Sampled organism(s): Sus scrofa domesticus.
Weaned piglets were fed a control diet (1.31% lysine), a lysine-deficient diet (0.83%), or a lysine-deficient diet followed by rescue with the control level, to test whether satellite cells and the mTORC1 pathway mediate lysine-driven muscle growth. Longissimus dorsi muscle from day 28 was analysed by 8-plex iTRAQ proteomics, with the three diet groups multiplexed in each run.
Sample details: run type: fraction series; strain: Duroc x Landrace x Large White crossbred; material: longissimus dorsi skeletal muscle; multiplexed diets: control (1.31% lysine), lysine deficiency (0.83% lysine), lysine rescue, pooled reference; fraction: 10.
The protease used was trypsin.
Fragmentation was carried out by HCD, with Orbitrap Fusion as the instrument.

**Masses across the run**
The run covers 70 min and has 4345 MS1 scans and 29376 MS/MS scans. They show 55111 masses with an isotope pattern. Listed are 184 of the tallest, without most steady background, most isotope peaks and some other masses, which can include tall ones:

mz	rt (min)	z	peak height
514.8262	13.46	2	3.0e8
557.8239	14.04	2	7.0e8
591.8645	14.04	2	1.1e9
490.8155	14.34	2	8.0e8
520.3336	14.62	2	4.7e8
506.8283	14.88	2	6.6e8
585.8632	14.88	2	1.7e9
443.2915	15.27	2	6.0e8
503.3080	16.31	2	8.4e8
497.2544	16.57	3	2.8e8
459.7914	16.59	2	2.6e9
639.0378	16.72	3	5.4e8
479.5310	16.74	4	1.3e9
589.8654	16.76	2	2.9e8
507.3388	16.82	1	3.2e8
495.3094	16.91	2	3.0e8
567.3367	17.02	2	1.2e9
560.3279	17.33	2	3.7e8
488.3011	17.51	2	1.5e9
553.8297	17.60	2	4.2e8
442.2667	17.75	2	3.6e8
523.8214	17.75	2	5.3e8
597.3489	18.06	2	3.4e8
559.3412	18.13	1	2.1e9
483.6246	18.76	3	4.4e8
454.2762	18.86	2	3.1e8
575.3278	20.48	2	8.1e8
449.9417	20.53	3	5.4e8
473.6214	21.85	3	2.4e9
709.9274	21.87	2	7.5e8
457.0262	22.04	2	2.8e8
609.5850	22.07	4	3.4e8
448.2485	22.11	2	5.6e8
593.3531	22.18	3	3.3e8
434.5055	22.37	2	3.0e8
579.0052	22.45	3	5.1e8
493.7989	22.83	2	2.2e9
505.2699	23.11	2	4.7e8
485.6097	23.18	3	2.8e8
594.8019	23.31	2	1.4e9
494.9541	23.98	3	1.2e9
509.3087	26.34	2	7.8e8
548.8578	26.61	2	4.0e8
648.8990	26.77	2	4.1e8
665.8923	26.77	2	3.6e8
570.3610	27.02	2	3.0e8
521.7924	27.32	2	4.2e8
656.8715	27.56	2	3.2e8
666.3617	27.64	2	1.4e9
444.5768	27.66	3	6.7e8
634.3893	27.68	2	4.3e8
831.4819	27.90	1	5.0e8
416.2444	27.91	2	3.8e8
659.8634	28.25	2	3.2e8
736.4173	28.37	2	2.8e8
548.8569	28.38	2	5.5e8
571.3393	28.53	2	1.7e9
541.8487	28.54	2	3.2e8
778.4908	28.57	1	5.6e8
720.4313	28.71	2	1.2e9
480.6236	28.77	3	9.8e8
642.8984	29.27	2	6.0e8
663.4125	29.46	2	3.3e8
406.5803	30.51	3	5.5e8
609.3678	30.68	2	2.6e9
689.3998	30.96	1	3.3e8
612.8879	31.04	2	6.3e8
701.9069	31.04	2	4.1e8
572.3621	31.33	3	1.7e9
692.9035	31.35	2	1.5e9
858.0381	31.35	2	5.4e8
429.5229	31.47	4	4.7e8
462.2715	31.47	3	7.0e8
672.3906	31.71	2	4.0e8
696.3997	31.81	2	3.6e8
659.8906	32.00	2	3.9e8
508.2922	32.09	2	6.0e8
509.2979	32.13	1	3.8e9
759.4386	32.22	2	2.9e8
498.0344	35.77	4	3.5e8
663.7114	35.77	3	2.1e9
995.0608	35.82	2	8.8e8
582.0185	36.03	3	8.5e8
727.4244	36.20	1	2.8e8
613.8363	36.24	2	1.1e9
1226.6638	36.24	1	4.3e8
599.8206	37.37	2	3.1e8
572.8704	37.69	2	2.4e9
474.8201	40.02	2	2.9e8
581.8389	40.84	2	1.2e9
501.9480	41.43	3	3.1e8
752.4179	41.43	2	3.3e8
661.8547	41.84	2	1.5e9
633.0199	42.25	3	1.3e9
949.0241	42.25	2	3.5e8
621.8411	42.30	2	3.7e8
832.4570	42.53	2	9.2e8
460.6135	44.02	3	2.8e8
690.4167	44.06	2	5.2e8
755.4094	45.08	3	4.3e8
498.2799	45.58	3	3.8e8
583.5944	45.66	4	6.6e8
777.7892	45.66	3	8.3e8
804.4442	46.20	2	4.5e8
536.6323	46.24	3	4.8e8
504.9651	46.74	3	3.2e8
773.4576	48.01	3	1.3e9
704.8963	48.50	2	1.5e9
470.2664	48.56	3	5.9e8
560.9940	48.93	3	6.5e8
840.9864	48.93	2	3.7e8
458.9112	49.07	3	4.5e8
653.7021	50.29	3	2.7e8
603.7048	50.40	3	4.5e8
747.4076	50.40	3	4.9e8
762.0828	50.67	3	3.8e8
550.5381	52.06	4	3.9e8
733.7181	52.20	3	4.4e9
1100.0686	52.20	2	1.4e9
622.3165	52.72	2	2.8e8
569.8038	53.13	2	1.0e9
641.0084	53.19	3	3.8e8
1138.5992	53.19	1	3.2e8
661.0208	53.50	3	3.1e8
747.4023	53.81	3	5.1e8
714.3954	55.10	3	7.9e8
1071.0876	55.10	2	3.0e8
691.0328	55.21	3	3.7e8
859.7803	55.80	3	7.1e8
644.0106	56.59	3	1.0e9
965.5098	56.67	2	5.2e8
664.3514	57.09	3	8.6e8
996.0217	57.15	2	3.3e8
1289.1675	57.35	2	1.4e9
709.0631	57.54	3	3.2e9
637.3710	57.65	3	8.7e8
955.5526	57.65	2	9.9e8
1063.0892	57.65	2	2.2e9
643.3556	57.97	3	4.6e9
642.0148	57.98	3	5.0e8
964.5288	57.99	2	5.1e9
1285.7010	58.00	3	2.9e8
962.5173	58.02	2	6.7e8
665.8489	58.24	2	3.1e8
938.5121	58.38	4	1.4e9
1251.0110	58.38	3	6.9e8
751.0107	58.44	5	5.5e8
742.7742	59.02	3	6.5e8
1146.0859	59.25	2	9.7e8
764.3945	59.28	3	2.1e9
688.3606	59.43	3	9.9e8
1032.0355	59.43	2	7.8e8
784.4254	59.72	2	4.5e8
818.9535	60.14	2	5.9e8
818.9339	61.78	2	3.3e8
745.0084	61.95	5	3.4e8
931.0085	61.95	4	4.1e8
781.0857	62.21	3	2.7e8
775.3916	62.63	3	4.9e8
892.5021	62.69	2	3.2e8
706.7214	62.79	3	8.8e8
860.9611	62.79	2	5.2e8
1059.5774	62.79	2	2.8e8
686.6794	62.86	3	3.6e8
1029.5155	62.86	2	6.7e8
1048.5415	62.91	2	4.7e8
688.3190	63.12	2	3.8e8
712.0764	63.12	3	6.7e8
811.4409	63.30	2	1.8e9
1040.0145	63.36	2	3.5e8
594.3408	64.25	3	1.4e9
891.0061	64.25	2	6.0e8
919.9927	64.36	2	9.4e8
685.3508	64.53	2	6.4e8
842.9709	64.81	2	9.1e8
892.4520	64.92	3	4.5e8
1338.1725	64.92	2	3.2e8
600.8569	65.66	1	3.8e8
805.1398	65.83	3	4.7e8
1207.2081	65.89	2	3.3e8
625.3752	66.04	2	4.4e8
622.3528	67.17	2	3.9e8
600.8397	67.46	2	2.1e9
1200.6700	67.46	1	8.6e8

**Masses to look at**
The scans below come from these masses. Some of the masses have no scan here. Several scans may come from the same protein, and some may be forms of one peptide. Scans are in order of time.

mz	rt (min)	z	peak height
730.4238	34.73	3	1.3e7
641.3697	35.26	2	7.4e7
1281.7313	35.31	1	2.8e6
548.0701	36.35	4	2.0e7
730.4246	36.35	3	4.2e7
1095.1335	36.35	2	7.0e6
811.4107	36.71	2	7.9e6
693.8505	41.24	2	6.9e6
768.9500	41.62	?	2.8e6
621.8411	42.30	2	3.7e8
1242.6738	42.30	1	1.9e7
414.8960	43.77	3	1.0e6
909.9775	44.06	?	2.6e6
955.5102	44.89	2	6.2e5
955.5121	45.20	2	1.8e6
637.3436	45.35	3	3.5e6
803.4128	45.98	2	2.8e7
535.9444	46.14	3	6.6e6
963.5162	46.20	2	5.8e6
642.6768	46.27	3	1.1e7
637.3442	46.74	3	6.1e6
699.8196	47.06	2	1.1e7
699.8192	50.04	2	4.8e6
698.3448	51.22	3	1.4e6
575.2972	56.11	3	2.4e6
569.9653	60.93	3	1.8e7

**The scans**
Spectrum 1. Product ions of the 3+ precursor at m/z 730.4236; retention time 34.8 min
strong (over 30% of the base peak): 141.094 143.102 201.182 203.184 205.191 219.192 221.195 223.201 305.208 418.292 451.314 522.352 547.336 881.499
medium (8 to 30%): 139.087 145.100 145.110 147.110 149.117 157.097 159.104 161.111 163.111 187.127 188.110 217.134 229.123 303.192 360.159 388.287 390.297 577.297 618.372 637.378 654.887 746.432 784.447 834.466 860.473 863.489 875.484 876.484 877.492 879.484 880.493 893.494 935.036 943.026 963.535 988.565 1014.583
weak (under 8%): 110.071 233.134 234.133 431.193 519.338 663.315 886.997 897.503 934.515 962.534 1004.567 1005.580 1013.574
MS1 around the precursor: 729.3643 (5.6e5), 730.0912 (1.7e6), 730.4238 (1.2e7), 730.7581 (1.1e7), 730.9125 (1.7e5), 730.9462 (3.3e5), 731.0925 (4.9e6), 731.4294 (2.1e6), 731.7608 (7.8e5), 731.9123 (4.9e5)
Assignments:
451.314,y1 +K[+304.2054]
522.352,y2 +A
637.378,y3 +D
784.447,y4 +F
897.503,y5 +P[+15.9949]
418.292,b1 +[+304.2054]-I
547.336,b2 +E
618.372,b3 +A
746.432,b4 +Q
860.473,b5 +N
834.466,b9^2
879.484,y5-H2O
877.492,y10-H2O^2
390.297,a1
519.338,a2
880.493,y5-H2O isotope
Candidate: [+304.2054]-IEAQNK[+304.2054]P[+15.9949]FDAK[+304.2054] [medium, 65%]; alternatively something else [very low, 35%]

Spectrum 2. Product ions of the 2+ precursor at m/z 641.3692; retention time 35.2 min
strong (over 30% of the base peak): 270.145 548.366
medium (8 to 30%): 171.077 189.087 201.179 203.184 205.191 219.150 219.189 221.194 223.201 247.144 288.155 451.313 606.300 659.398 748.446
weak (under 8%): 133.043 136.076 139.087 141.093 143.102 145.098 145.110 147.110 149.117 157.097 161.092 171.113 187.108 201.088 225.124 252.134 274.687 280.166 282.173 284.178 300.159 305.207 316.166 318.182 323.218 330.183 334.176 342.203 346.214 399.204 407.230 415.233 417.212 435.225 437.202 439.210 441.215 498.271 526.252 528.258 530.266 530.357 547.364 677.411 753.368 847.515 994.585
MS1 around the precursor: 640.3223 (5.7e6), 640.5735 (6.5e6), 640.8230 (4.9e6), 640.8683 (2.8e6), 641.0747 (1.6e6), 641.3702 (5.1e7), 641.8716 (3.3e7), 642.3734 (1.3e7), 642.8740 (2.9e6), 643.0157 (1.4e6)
Assignments:
451.313,y1 +K[+304.2054]
548.366,y2 +P
677.411,y3 +E
748.446,y4 +A
847.515,y5 +V
994.585,y6 +F
189.087,b2 +TS
288.155,b3 +V
435.225,b4 +F
530.357,y2-H2O
659.398,y3-H2O
171.077,b2-H2O
270.145,b3-H2O
417.212,b4-H2O
161.092,a2
407.230,a4
171.113,internal VA
187.108,internal SV
201.088,internal AE
219.150,internal VF-CO
247.144,internal VF
316.166,internal SVF-H2O
318.182,internal FVA
334.176,internal SVF
346.214,internal VFV
Candidate: TSVFVAEPK[+304.2054] [high, 99%]

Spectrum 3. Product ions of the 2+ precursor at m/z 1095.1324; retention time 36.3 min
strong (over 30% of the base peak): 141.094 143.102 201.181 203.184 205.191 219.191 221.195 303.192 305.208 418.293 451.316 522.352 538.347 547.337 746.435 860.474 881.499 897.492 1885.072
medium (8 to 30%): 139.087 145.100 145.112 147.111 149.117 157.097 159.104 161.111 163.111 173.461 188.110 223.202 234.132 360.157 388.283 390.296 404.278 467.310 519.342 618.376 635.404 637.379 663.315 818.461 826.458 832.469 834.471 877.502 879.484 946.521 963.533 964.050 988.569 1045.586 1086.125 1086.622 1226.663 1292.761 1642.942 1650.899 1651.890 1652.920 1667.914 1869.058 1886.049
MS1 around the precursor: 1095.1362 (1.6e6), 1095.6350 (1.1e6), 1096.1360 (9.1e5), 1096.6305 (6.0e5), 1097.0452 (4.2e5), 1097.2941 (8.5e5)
Assignments:
451.316,y1 +K[+304.2054]
522.352,y2 +A
637.379,y3 +D
897.492,y5 +P[+15.9949]F
1642.942,y9
418.293,b1 +[+304.2054]-I
547.337,b2 +E
618.376,b3 +A
746.435,b4 +Q
860.474,b5 +N
1292.761,b6 +K[+304.2054]
1667.914,b9 +P[+15.9949]FD
834.471,b9^2
879.484,y5-H2O
1650.899,b9-NH3
390.296,a1
519.342,a2
1086.125,precursor-H2O^2
1086.622,precursor-NH3^2
Candidate: [+304.2054]-IEAQNK[+304.2054]P[+15.9949]FDAK[+304.2054] [medium, 75%]; alternatively something else [very low, 25%]

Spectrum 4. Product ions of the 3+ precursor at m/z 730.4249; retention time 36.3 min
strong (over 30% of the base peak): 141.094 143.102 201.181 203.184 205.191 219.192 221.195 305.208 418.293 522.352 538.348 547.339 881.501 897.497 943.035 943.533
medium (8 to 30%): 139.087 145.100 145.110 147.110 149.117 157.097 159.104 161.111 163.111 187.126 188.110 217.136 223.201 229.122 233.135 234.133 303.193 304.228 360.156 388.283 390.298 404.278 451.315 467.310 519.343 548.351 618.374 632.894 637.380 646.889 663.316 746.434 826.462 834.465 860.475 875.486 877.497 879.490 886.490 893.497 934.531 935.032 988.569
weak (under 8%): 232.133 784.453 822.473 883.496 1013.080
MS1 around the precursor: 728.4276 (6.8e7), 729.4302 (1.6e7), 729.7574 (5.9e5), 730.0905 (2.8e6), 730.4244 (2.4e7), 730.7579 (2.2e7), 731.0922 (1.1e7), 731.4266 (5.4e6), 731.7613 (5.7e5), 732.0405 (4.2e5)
Assignments:
451.315,y1 +K[+304.2054]
522.352,y2 +A
637.380,y3 +D
784.453,y4 +F
897.497,y5 +P[+15.9949]
886.490,y10^2
418.293,b1 +[+304.2054]-I
547.339,b2 +E
618.374,b3 +A
746.434,b4 +Q
860.475,b5 +N
646.889,b6^2 +K[+304.2054]
834.465,b9^2 +P[+15.9949]FD
879.490,y5-H2O
390.298,a1
519.343,a2
Candidate: [+304.2054]-IEAQNK[+304.2054]P[+15.9949]FDAK[+304.2054] [fairly high, 90%]

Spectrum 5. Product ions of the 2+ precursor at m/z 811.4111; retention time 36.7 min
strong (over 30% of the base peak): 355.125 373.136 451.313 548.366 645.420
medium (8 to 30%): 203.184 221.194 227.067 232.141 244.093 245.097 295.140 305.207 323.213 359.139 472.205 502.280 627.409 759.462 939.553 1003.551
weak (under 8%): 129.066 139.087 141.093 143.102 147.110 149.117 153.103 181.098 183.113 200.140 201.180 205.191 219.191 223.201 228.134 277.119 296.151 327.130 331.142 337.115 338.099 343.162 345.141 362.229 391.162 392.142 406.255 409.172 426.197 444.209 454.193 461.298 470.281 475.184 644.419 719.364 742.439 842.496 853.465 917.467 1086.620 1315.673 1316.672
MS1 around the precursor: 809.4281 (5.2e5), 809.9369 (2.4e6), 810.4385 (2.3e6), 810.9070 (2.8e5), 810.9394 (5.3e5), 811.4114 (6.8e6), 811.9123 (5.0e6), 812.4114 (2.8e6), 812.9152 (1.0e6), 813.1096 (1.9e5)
Assignments:
451.313,y1 +K[+304.2054]
548.366,y2 +P
645.420,y3 +P
759.462,y4 +N
1003.551,y6 +PM[+15.9949]
502.280,y6^2
373.136,b3 +EDQ
472.205,b4 +V
627.409,y3-H2O
742.439,y4-NH3
842.496,y5-CH4SO
939.553,y6-CH4SO
470.281,y6-CH4SO^2
1086.620,y7-CH4SO
227.067,b2-H2O
355.125,b3-H2O
454.193,b4-H2O
345.141,a3
444.209,a4
200.140,internal QV-CO
228.134,internal QV
244.093,internal DQ
343.162,internal DQV
359.139,internal PM[+15.9949]N
Candidate: EDQVFPM[+15.9949]NPPK[+304.2054] [medium, 70%]; alternatively EDQVFP[+15.9949]MNPPK[+304.2054] [very low, 25%]

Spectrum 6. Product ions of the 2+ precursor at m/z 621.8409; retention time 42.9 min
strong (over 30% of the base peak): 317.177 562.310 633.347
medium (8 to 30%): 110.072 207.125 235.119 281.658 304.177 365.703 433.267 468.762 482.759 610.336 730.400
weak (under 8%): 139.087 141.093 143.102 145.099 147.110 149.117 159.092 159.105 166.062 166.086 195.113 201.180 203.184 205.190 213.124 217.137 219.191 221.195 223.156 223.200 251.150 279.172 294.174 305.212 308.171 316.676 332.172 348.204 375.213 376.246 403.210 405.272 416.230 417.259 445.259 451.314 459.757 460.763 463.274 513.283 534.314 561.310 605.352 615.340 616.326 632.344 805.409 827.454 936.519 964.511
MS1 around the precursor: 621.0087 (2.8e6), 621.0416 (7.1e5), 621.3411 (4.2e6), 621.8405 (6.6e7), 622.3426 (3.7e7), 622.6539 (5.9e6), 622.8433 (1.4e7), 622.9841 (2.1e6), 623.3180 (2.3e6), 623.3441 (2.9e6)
Assignments:
166.086,y1 +F
279.172,y2 +I
416.230,y3 +H
513.283,y4 +P
610.336,y5 +P
433.267,b1 +[+304.2054]-Q
562.310,b2 +E
633.347,b3 +A
730.400,b4 +P
827.454,b5 +P
964.511,b6 +H
482.759,b6^2
615.340,b3-H2O
616.326,b3-NH3
405.272,a1
534.314,a2
605.352,a3
936.519,a6
195.113,internal PP
207.125,internal PH-CO
223.156,internal HI-CO
235.119,internal PH
251.150,internal HI
332.172,internal PPH
348.204,internal PHI
403.210,internal APPH
110.072,imm H
305.212,cleaved tag
Candidate: [+304.2054]-QEAPPHIF [high, 99%]

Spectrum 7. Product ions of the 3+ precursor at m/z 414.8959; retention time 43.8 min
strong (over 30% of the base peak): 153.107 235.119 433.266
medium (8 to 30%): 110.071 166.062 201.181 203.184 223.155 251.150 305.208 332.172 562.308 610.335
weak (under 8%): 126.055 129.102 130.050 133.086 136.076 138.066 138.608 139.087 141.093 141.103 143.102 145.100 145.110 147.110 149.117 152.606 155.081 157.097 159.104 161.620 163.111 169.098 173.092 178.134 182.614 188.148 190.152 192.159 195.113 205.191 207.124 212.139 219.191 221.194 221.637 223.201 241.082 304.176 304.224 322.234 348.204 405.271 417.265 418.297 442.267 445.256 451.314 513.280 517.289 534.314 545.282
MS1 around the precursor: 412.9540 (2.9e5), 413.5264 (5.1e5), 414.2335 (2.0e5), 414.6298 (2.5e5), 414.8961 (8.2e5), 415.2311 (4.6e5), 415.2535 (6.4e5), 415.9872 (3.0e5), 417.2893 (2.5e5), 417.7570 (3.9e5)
Same neutral mass as scan 6, in a different charge state. Recurring here: scan 6's b1, b2, y4 and y5.
Assignments:
513.280,y4
610.335,y5 +P
433.266,b1 +[+304.2054]-Q
562.308,b2 +E
545.282,b2-NH3
405.271,a1
534.314,a2
110.071,imm H
Candidate: [+304.2054]-QEAPPHIF [fairly high, 95%]

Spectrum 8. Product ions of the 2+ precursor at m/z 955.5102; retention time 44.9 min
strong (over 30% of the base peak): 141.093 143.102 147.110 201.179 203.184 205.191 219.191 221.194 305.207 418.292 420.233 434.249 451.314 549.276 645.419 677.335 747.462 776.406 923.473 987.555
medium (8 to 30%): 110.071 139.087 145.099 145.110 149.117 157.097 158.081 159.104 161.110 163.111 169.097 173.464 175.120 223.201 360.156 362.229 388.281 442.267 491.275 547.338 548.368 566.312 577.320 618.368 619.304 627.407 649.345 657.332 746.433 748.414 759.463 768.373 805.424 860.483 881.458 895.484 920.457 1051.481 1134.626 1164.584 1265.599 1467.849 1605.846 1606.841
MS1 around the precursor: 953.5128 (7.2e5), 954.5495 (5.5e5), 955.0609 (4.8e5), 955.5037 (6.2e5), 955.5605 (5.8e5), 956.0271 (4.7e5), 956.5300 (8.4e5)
Assignments:
451.314,y1 +K[+304.2054]
548.368,y2 +P
645.419,y3 +P
759.463,y4 +N
987.555,y6 +PM
1134.626,y7 +F
434.249,b1 +[+304.2054]-E
549.276,b2 +D
677.335,b3 +Q
776.406,b4 +V
923.473,b5 +F
1265.599,b8 +PMN
627.407,y3-H2O
649.345,a3
748.414,a4
Candidate: [+304.2054]-EDQVFPMNPPK[+304.2054] [high, 99%]

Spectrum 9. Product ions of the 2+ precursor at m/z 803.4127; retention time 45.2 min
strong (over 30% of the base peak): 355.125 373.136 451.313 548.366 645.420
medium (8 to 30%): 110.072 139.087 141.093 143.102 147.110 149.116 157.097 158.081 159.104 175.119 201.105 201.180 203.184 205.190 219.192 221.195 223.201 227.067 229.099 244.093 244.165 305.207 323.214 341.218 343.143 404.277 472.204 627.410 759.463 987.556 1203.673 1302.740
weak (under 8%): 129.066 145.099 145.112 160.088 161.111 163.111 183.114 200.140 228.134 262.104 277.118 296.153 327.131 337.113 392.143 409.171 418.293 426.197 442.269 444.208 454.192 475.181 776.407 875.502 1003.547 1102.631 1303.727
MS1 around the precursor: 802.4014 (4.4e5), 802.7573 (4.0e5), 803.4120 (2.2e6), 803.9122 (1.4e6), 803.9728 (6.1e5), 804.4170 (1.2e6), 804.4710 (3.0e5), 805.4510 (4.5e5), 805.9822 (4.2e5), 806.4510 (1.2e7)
Compared with scan 8, this peptide measures about 304.20 Da lighter. Recurring here: that scan's y1, y2, y3, y4 and y6. Moved by the same mass: that scan's b3 to 373.136, b4 to 472.204.
Assignments:
451.313,y1 +K[+304.2054]
548.366,y2 +P
645.420,y3 +P
759.463,y4 +N
987.556,y6 +PM
373.136,b3 +EDQ
472.204,b4 +V
627.410,y3-H2O
227.067,b2-H2O
355.125,b3-H2O
454.192,b4-H2O
444.208,a4
343.143,internal PMN
Candidate: EDQVFPMNPPK[+304.2054] [high, 99%]

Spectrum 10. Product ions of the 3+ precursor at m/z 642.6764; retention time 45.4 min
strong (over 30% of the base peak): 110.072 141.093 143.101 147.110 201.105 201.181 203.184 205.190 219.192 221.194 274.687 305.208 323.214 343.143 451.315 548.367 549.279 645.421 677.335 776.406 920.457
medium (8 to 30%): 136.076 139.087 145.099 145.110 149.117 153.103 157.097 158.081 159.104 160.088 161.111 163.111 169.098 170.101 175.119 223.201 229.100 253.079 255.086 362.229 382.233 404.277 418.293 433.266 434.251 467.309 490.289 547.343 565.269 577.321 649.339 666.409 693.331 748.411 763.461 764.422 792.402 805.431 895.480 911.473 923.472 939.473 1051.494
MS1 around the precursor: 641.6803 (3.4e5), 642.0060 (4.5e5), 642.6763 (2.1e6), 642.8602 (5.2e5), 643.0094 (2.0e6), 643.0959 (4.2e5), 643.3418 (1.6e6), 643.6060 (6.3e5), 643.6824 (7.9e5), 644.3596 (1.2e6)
Compared with scan 8, the neutral mass is about 16.00 Da heavier. Shared peaks include that scan's b1, b2, b3, b4, b5, y1, y2 and y3.
Assignments:
451.315,y1 +K[+304.2054]
548.367,y2 +P
274.687,y2^2
645.421,y3 +P
323.214,y3^2
434.251,b1 +[+304.2054]-E
549.279,b2 +D
677.335,b3 +Q
776.406,b4 +V
923.472,b5 +F
649.339,a3
748.411,a4
895.480,a5
Candidate: [+304.2054]-EDQVFPM[+15.9949]NPPK[+304.2054] [high, 99%]

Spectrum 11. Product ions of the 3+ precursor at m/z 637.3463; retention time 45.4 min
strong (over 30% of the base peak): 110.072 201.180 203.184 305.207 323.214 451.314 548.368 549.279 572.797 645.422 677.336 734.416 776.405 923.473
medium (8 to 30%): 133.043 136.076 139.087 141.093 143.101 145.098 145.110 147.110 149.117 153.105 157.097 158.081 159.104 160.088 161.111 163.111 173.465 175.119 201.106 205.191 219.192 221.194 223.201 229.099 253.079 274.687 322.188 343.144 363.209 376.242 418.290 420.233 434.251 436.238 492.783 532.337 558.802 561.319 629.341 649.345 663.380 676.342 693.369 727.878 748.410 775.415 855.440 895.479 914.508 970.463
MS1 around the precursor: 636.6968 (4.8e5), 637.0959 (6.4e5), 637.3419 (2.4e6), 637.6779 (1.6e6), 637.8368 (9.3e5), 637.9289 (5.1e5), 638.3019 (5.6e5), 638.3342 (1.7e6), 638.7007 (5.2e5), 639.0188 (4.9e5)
The same neutral mass as scan 8, in a different charge state. Shared peaks include scan 8's b1, b2, b3, b4, b5, y1, y2 and y3.
Assignments:
451.314,y1 +K[+304.2054]
548.368,y2 +P
274.687,y2^2
645.422,y3 +P
323.214,y3^2
434.251,b1 +[+304.2054]-E
549.279,b2 +D
677.336,b3 +Q
776.405,b4 +V
923.473,b5 +F
649.345,a3
748.410,a4
895.479,a5
343.144,internal PMN
Candidate: [+304.2054]-EDQVFPMNPPK[+304.2054] [high, 99%]

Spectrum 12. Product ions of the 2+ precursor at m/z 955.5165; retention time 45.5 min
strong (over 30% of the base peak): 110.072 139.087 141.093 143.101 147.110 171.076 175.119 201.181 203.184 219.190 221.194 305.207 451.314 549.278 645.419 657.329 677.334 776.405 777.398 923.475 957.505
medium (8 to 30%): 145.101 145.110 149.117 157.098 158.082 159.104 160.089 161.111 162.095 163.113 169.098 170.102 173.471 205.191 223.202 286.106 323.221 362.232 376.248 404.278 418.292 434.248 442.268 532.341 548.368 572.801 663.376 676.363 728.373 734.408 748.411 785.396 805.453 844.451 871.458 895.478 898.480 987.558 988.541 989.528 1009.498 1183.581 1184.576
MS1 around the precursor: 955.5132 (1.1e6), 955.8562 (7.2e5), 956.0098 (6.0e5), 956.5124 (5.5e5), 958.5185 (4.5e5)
Same neutral mass as scan 11, at another charge and at about the same time. Shared peaks include scan 11's b1, b2, b3, b4, b5, y1, y2 and y3.
Assignments:
451.314,y1 +K[+304.2054]
548.368,y2 +P
645.419,y3 +P
987.558,y6 +PMN
434.248,b1 +[+304.2054]-E
549.278,b2 +D
677.334,b3 +Q
776.405,b4 +V
923.475,b5 +F
748.411,a4
895.478,a5
Candidate: [+304.2054]-EDQVFPMNPPK[+304.2054] [high, 99%]

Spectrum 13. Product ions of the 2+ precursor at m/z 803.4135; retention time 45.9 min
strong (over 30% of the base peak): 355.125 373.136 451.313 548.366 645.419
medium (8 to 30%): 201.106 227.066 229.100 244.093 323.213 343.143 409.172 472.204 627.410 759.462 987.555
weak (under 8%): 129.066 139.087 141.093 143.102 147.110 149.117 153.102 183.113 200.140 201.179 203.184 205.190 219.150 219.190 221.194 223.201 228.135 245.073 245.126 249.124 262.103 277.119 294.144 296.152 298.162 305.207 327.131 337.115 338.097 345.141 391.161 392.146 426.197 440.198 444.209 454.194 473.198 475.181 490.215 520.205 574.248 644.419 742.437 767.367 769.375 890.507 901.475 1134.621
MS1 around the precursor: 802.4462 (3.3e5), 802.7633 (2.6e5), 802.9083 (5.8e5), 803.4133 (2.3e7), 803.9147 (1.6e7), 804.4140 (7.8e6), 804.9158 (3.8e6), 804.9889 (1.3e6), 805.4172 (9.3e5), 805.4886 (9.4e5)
Same precursor as scan 9. The peaks in common include scan 9's b3, b4, y1, y2, y3, y4 and y6.
Assignments:
451.313,y1 +K[+304.2054]
548.366,y2 +P
645.419,y3 +P
759.462,y4 +N
890.507,y5 +M
987.555,y6 +P
1134.621,y7 +F
245.073,b2 +ED
373.136,b3 +Q
472.204,b4 +V
627.410,y3-H2O
742.437,y4-NH3
227.066,b2-H2O
355.125,b3-H2O
454.194,b4-H2O
345.141,a3
444.209,a4
200.140,internal QV-CO
201.106,internal PM-CO
228.135,internal QV
229.100,internal PM
244.093,internal DQ
245.126,internal FP
343.143,internal PMN
Candidate: EDQVFPMNPPK[+304.2054] [high, 99%]

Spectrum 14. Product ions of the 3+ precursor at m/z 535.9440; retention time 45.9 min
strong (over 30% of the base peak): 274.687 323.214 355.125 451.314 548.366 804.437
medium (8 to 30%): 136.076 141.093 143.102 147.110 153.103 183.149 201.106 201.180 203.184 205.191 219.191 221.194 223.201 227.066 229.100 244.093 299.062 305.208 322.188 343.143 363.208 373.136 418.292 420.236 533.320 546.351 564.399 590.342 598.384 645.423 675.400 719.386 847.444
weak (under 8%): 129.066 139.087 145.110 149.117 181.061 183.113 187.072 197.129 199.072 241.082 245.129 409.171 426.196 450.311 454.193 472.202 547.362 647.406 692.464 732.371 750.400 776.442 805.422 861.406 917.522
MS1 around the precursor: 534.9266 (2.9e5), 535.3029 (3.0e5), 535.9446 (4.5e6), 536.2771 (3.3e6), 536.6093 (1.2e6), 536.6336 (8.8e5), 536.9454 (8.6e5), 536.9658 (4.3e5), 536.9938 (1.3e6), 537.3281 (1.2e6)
Same neutral mass as scan 9, in a different charge state. Recurring here: scan 9's b3, b4, y1, y2 and y3.
Assignments:
451.314,y1 +K[+304.2054]
548.366,y2 +P
274.687,y2^2
645.423,y3 +P
323.214,y3^2
373.136,b3 +EDQ
472.202,b4 +V
227.066,b2-H2O
355.125,b3-H2O
454.193,b4-H2O
343.143,internal PMN
Candidate: EDQVFPMNPPK[+304.2054] [high, 99%]

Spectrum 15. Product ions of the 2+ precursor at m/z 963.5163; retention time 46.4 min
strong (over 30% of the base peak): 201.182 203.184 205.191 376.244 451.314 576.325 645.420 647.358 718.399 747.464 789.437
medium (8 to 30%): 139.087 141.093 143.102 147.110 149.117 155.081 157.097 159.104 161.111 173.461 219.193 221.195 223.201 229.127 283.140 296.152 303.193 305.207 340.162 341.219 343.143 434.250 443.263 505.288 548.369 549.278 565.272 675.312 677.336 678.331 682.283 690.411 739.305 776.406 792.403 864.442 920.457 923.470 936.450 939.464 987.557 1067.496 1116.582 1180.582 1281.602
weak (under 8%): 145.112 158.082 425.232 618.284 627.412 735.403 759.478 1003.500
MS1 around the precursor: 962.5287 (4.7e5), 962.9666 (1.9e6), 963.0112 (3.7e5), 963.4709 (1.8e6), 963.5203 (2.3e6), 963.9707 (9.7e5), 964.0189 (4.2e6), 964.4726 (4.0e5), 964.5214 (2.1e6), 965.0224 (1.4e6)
Same neutral mass as scan 10, at another charge. The peaks in common include scan 10's b1, b2, b3, b4, b5, y1, y2 and y3.
Assignments:
451.314,y1 +K[+304.2054]
548.369,y2 +P
645.420,y3 +P
434.250,b1 +[+304.2054]-E
549.278,b2 +D
677.336,b3 +Q
776.406,b4 +V
923.470,b5 +F
1281.602,b8 +PM[+15.9949]N
627.412,y3-H2O
1003.500,b6-NH3
Candidate: [+304.2054]-EDQVFPM[+15.9949]NPPK[+304.2054] [high, 99%]

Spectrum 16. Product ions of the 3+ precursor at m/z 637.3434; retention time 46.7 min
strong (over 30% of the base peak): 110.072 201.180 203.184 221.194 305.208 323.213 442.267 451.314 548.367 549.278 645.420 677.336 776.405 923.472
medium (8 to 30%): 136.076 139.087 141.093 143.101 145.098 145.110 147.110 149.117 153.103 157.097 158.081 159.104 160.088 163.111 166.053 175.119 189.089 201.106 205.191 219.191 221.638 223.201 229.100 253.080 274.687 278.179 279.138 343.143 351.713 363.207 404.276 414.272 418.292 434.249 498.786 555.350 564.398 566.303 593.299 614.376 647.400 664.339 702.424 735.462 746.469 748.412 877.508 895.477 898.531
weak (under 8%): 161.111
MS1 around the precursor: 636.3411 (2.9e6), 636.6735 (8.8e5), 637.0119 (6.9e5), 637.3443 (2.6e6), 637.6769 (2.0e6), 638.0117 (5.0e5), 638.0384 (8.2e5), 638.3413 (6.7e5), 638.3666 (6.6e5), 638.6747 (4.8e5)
The same neutral mass as scan 8, in a different charge state, but 2 min later. Recurring here: scan 8's b1, b2, b3, b4, b5, y1, y2 and y3.
Assignments:
451.314,y1 +K[+304.2054]
548.367,y2 +P
274.687,y2^2
645.420,y3 +P
323.213,y3^2
434.249,b1 +[+304.2054]-E
549.278,b2 +D
677.336,b3 +Q
776.405,b4 +V
923.472,b5 +F
748.412,a4
895.477,a5
343.143,internal PMN
Candidate: [+304.2054]-EDQVFPMNPPK[+304.2054] [high, 99%]

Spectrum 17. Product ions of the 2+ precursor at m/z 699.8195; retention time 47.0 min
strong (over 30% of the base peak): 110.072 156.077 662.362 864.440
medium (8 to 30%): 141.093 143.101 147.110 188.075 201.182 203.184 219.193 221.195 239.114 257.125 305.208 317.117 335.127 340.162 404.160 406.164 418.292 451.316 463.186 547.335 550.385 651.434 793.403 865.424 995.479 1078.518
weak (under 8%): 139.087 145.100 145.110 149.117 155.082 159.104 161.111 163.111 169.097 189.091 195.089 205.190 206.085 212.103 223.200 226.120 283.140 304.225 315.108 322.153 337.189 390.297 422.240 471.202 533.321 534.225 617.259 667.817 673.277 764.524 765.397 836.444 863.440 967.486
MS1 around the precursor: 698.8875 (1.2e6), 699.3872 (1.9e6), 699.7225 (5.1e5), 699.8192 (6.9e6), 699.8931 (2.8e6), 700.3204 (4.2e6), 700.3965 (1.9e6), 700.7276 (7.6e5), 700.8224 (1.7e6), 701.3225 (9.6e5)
Assignments:
156.077,y1 +H
257.125,y2 +T
404.160,y3 +M[+15.9949]
418.292,b1 +[+304.2054]-I
547.335,b2 +E
662.362,b3 +D
793.403,b4 +M
864.440,b5 +A
995.479,b6 +M
239.114,y2-H2O
340.162,y3-CH4SO
471.202,y4-CH4SO
673.277,y6-CH4SO
1078.518,b7-CH4SO
390.297,a1
836.444,a5
967.486,a6
667.817,precursor-CH4SO^2
110.072,imm H
Candidate: [+304.2054]-IEDMAMM[+15.9949]TH [low, 50%]; alternatively [+304.2054]-LEDMAMM[+15.9949]TH [low, 50%]

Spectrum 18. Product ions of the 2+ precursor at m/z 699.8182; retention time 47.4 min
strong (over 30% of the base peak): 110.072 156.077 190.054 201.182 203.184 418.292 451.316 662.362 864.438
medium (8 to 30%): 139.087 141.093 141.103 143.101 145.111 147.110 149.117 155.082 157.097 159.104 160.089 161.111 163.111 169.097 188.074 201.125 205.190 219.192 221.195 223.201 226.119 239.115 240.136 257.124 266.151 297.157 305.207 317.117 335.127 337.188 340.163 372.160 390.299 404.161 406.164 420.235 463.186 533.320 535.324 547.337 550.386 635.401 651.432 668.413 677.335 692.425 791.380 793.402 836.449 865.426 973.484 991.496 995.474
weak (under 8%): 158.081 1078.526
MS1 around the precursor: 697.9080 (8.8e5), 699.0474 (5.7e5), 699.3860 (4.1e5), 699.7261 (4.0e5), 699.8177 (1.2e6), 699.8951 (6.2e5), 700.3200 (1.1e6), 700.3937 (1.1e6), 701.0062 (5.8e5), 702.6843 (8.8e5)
Assignments:
156.077,y1 +H
257.124,y2 +T
404.161,y3 +M[+15.9949]
418.292,b1 +[+304.2054]-I
547.337,b2 +E
662.362,b3 +D
793.402,b4 +M
864.438,b5 +A
995.474,b6 +M
239.115,y2-H2O
390.299,a1
836.449,a5
110.072,imm H
Candidate: [+304.2054]-IEDMAMM[+15.9949]TH [low, 50%]; alternatively [+304.2054]-LEDMAMM[+15.9949]TH [low, 50%]

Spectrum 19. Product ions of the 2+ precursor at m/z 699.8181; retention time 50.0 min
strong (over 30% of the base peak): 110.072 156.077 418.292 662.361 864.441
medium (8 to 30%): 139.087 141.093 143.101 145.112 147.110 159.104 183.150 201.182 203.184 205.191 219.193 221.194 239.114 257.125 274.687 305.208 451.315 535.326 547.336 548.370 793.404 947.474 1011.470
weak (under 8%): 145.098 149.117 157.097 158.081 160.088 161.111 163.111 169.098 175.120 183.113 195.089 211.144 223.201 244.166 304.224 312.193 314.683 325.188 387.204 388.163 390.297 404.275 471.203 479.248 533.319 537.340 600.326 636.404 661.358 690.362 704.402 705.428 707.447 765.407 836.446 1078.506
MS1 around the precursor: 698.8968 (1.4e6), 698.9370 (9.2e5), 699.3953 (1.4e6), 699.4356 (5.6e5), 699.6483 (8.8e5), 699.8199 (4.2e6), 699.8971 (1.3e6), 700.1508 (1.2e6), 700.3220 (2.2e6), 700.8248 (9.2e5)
Assignments:
156.077,y1 +H
257.125,y2 +T
388.163,y3 +M
418.292,b1 +[+304.2054]-I
547.336,b2 +E
662.361,b3 +D
793.404,b4 +M
864.441,b5 +A
1011.470,b6 +M[+15.9949]
239.114,y2-H2O
471.203,y4-CH4SO
947.474,b6-CH4SO
390.297,a1
765.407,a4
836.446,a5
110.072,imm H
Candidate: [+304.2054]-IEDMAM[+15.9949]MTH [low, 50%]; alternatively [+304.2054]-LEDMAM[+15.9949]MTH [low, 50%]

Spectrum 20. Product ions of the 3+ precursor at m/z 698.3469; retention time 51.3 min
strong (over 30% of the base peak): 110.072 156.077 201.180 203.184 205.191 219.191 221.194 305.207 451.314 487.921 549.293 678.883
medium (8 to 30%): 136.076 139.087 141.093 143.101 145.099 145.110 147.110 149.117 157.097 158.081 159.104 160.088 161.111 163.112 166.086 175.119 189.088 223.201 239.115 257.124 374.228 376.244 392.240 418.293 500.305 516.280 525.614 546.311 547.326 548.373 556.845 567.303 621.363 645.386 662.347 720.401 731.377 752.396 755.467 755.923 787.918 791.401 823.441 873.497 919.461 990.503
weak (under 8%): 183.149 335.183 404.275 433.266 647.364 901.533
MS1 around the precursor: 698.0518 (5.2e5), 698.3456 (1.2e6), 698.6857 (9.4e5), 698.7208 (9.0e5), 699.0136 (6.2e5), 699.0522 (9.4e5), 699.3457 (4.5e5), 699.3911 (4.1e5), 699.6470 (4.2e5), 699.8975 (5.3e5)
Assignments:
156.077,y1 +H
257.124,y2 +T
567.303,b2 +[+304.2054]-FD
500.305,b3^2 +K[+304.2054]
556.845,b4^2 +I
621.363,b5^2 +E
678.883,b6^2 +D
752.396,b7^2 +M[+15.9949]
787.918,b8^2 +A
239.115,y2-H2O
549.293,b2-H2O
110.072,imm H
Candidate: [+304.2054]-FDK[+304.2054]IEDM[+15.9949]AMMTH [high, 98%]

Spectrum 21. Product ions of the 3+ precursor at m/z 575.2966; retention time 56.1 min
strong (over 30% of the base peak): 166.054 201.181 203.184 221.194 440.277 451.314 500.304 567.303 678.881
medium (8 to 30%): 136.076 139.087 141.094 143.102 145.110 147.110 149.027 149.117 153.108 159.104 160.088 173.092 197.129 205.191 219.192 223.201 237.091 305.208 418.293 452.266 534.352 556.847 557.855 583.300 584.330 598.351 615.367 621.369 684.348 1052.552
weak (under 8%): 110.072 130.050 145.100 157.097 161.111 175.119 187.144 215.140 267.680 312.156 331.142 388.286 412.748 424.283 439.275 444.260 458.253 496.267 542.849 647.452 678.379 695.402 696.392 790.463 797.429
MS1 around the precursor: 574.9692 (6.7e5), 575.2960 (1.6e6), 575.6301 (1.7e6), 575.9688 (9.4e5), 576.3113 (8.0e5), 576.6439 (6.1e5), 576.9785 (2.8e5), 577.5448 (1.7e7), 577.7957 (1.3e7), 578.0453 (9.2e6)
Relative to scan 20, the neutral mass is about 369.15 Da lighter. Recurring here: scan 20's b2, b3^2, b4^2, b5^2 and b6^2.
Assignments:
166.054,y1 +M[+15.9949]
237.091,y2 +A
567.303,b2 +[+304.2054]-FD
500.304,b3^2 +K[+304.2054]
556.847,b4^2 +I
621.369,b5^2 +E
678.881,b6^2 +D
173.092,y2-CH4SO
424.283,a1
Candidate: [+304.2054]-FDK[+304.2054]IEDMAM[+15.9949] [high, 99%]

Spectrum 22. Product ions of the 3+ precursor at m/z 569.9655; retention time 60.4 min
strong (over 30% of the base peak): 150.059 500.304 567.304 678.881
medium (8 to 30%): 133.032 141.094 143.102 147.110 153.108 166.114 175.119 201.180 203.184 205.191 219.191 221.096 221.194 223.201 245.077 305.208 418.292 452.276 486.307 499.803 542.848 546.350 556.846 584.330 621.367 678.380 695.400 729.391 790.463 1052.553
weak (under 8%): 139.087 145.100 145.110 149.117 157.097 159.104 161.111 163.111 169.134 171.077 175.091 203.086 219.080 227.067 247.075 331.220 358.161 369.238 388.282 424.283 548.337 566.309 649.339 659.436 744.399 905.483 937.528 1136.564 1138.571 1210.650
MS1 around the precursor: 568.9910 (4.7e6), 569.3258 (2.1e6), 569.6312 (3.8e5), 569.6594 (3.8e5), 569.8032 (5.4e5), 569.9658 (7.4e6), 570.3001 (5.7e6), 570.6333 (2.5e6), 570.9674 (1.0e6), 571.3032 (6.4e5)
Against scan 21, this peptide measures about 15.99 Da lighter. Shared peaks include that scan's b2, b3^2, b4^2, b5^2 and b6^2. Shifted by that mass: scan 21's y1 to 150.059, y2 to 221.096.
Assignments:
150.059,y1 +M
221.096,y2 +A
452.276,b1 +[+304.2054]-F
567.304,b2 +D
500.304,b3^2 +K[+304.2054]
556.846,b4^2 +I
621.367,b5^2 +E
678.881,b6^2 +D
744.399,b7^2 +M
203.086,y2-H2O
548.337,b4-NH3^2
424.283,a1
219.080,internal DM-CO
227.067,internal ED-H2O
245.077,internal ED
247.075,internal DM
358.161,internal IED
Candidate: [+304.2054]-FDK[+304.2054]IEDMAM [high, 99%]

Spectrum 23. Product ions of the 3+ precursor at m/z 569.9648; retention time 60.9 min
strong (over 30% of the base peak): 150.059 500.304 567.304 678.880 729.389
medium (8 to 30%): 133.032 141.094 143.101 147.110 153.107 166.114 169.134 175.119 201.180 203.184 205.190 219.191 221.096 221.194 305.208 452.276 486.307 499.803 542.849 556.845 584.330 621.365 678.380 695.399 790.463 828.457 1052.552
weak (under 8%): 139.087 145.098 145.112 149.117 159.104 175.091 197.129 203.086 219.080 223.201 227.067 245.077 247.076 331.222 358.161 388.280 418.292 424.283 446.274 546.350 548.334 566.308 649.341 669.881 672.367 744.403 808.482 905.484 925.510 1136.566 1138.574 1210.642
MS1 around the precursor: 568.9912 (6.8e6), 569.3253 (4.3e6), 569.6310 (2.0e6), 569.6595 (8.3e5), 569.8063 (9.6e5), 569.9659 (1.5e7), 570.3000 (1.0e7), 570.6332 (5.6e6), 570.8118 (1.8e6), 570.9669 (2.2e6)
Same precursor as scan 22 and at about the same time. The peaks in common include scan 22's b2, b3^2, b4^2, b5^2, b6^2, b7^2, y1 and y2.
Assignments:
150.059,y1 +M
221.096,y2 +A
452.276,b1 +[+304.2054]-F
567.304,b2 +D
500.304,b3^2 +K[+304.2054]
556.845,b4^2 +I
621.365,b5^2 +E
678.880,b6^2 +D
744.403,b7^2 +M
203.086,y2-H2O
548.334,b4-NH3^2
669.881,b6-H2O^2
424.283,a1
227.067,internal ED-H2O
245.077,internal ED
358.161,internal IED
305.208,cleaved tag
Candidate: [+304.2054]-FDK[+304.2054]IEDMAM [high, 99%]

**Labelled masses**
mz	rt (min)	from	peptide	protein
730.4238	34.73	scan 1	[+304.2054]-IEAQNK[+304.2054]P[+15.9949]FDAK[+304.2054] (uncertain)	MYH1 (or a close relative), if the peptide is right
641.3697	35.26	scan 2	TSVFVAEPK[+304.2054]	MYH1 (or a close relative)
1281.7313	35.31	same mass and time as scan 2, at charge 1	TSVFVAEPK[+304.2054]	MYH1 (or a close relative)
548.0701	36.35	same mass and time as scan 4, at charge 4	[+304.2054]-IEAQNK[+304.2054]P[+15.9949]FDAK[+304.2054]	MYH1 (or a close relative)
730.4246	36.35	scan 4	[+304.2054]-IEAQNK[+304.2054]P[+15.9949]FDAK[+304.2054]	MYH1 (or a close relative)
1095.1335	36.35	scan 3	[+304.2054]-IEAQNK[+304.2054]P[+15.9949]FDAK[+304.2054] (uncertain)	MYH1 (or a close relative), if the peptide is right
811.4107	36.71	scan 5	EDQVFPM[+15.9949]NPPK[+304.2054] (site uncertain)	MYH1 (or a close relative)
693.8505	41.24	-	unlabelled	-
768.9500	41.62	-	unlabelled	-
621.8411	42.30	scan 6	[+304.2054]-QEAPPHIF	MYH1 (or a close relative)
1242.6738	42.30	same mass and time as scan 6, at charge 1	[+304.2054]-QEAPPHIF	MYH1 (or a close relative)
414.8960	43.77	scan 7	[+304.2054]-QEAPPHIF	MYH1 (or a close relative)
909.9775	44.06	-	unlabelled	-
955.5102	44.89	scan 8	[+304.2054]-EDQVFPMNPPK[+304.2054]	MYH1 (or a close relative)
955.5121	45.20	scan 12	[+304.2054]-EDQVFPMNPPK[+304.2054]	MYH1 (or a close relative)
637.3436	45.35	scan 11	[+304.2054]-EDQVFPMNPPK[+304.2054]	MYH1 (or a close relative)
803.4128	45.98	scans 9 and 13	EDQVFPMNPPK[+304.2054]	MYH1 (or a close relative)
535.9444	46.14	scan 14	EDQVFPMNPPK[+304.2054]	MYH1 (or a close relative)
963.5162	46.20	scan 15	[+304.2054]-EDQVFPM[+15.9949]NPPK[+304.2054]	MYH1 (or a close relative)
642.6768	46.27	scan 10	[+304.2054]-EDQVFPM[+15.9949]NPPK[+304.2054]	MYH1 (or a close relative)
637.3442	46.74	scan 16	[+304.2054]-EDQVFPMNPPK[+304.2054]	MYH1 (or a close relative)
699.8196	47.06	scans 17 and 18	[+304.2054]-IEDMAMM[+15.9949]TH (I or L uncertain)	MYH1 (or a close relative)
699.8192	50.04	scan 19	[+304.2054]-IEDMAM[+15.9949]MTH (I or L uncertain)	MYH1 (or a close relative)
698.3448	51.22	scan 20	[+304.2054]-FDK[+304.2054]IEDM[+15.9949]AMMTH	MYH1 (or a close relative)
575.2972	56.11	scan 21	[+304.2054]-FDK[+304.2054]IEDMAM[+15.9949]	MYH1 (or a close relative)
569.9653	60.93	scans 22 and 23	[+304.2054]-FDK[+304.2054]IEDMAM	MYH1 (or a close relative)

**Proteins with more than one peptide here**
- Scans 2, 4, 5, 6, 7, 8, 9, 10, 11, 12, 13, 14, 15, 16, 17, 18, 19, 20, 21, 22 and 23: 7 peptides of Myosin-1 (MYH1, Q9TV61). These scans cover residues 25-44, 74-96 and 149-156 of its 1939 residues. Each could also come from a close relative. Scans 1 and 3 may belong here too.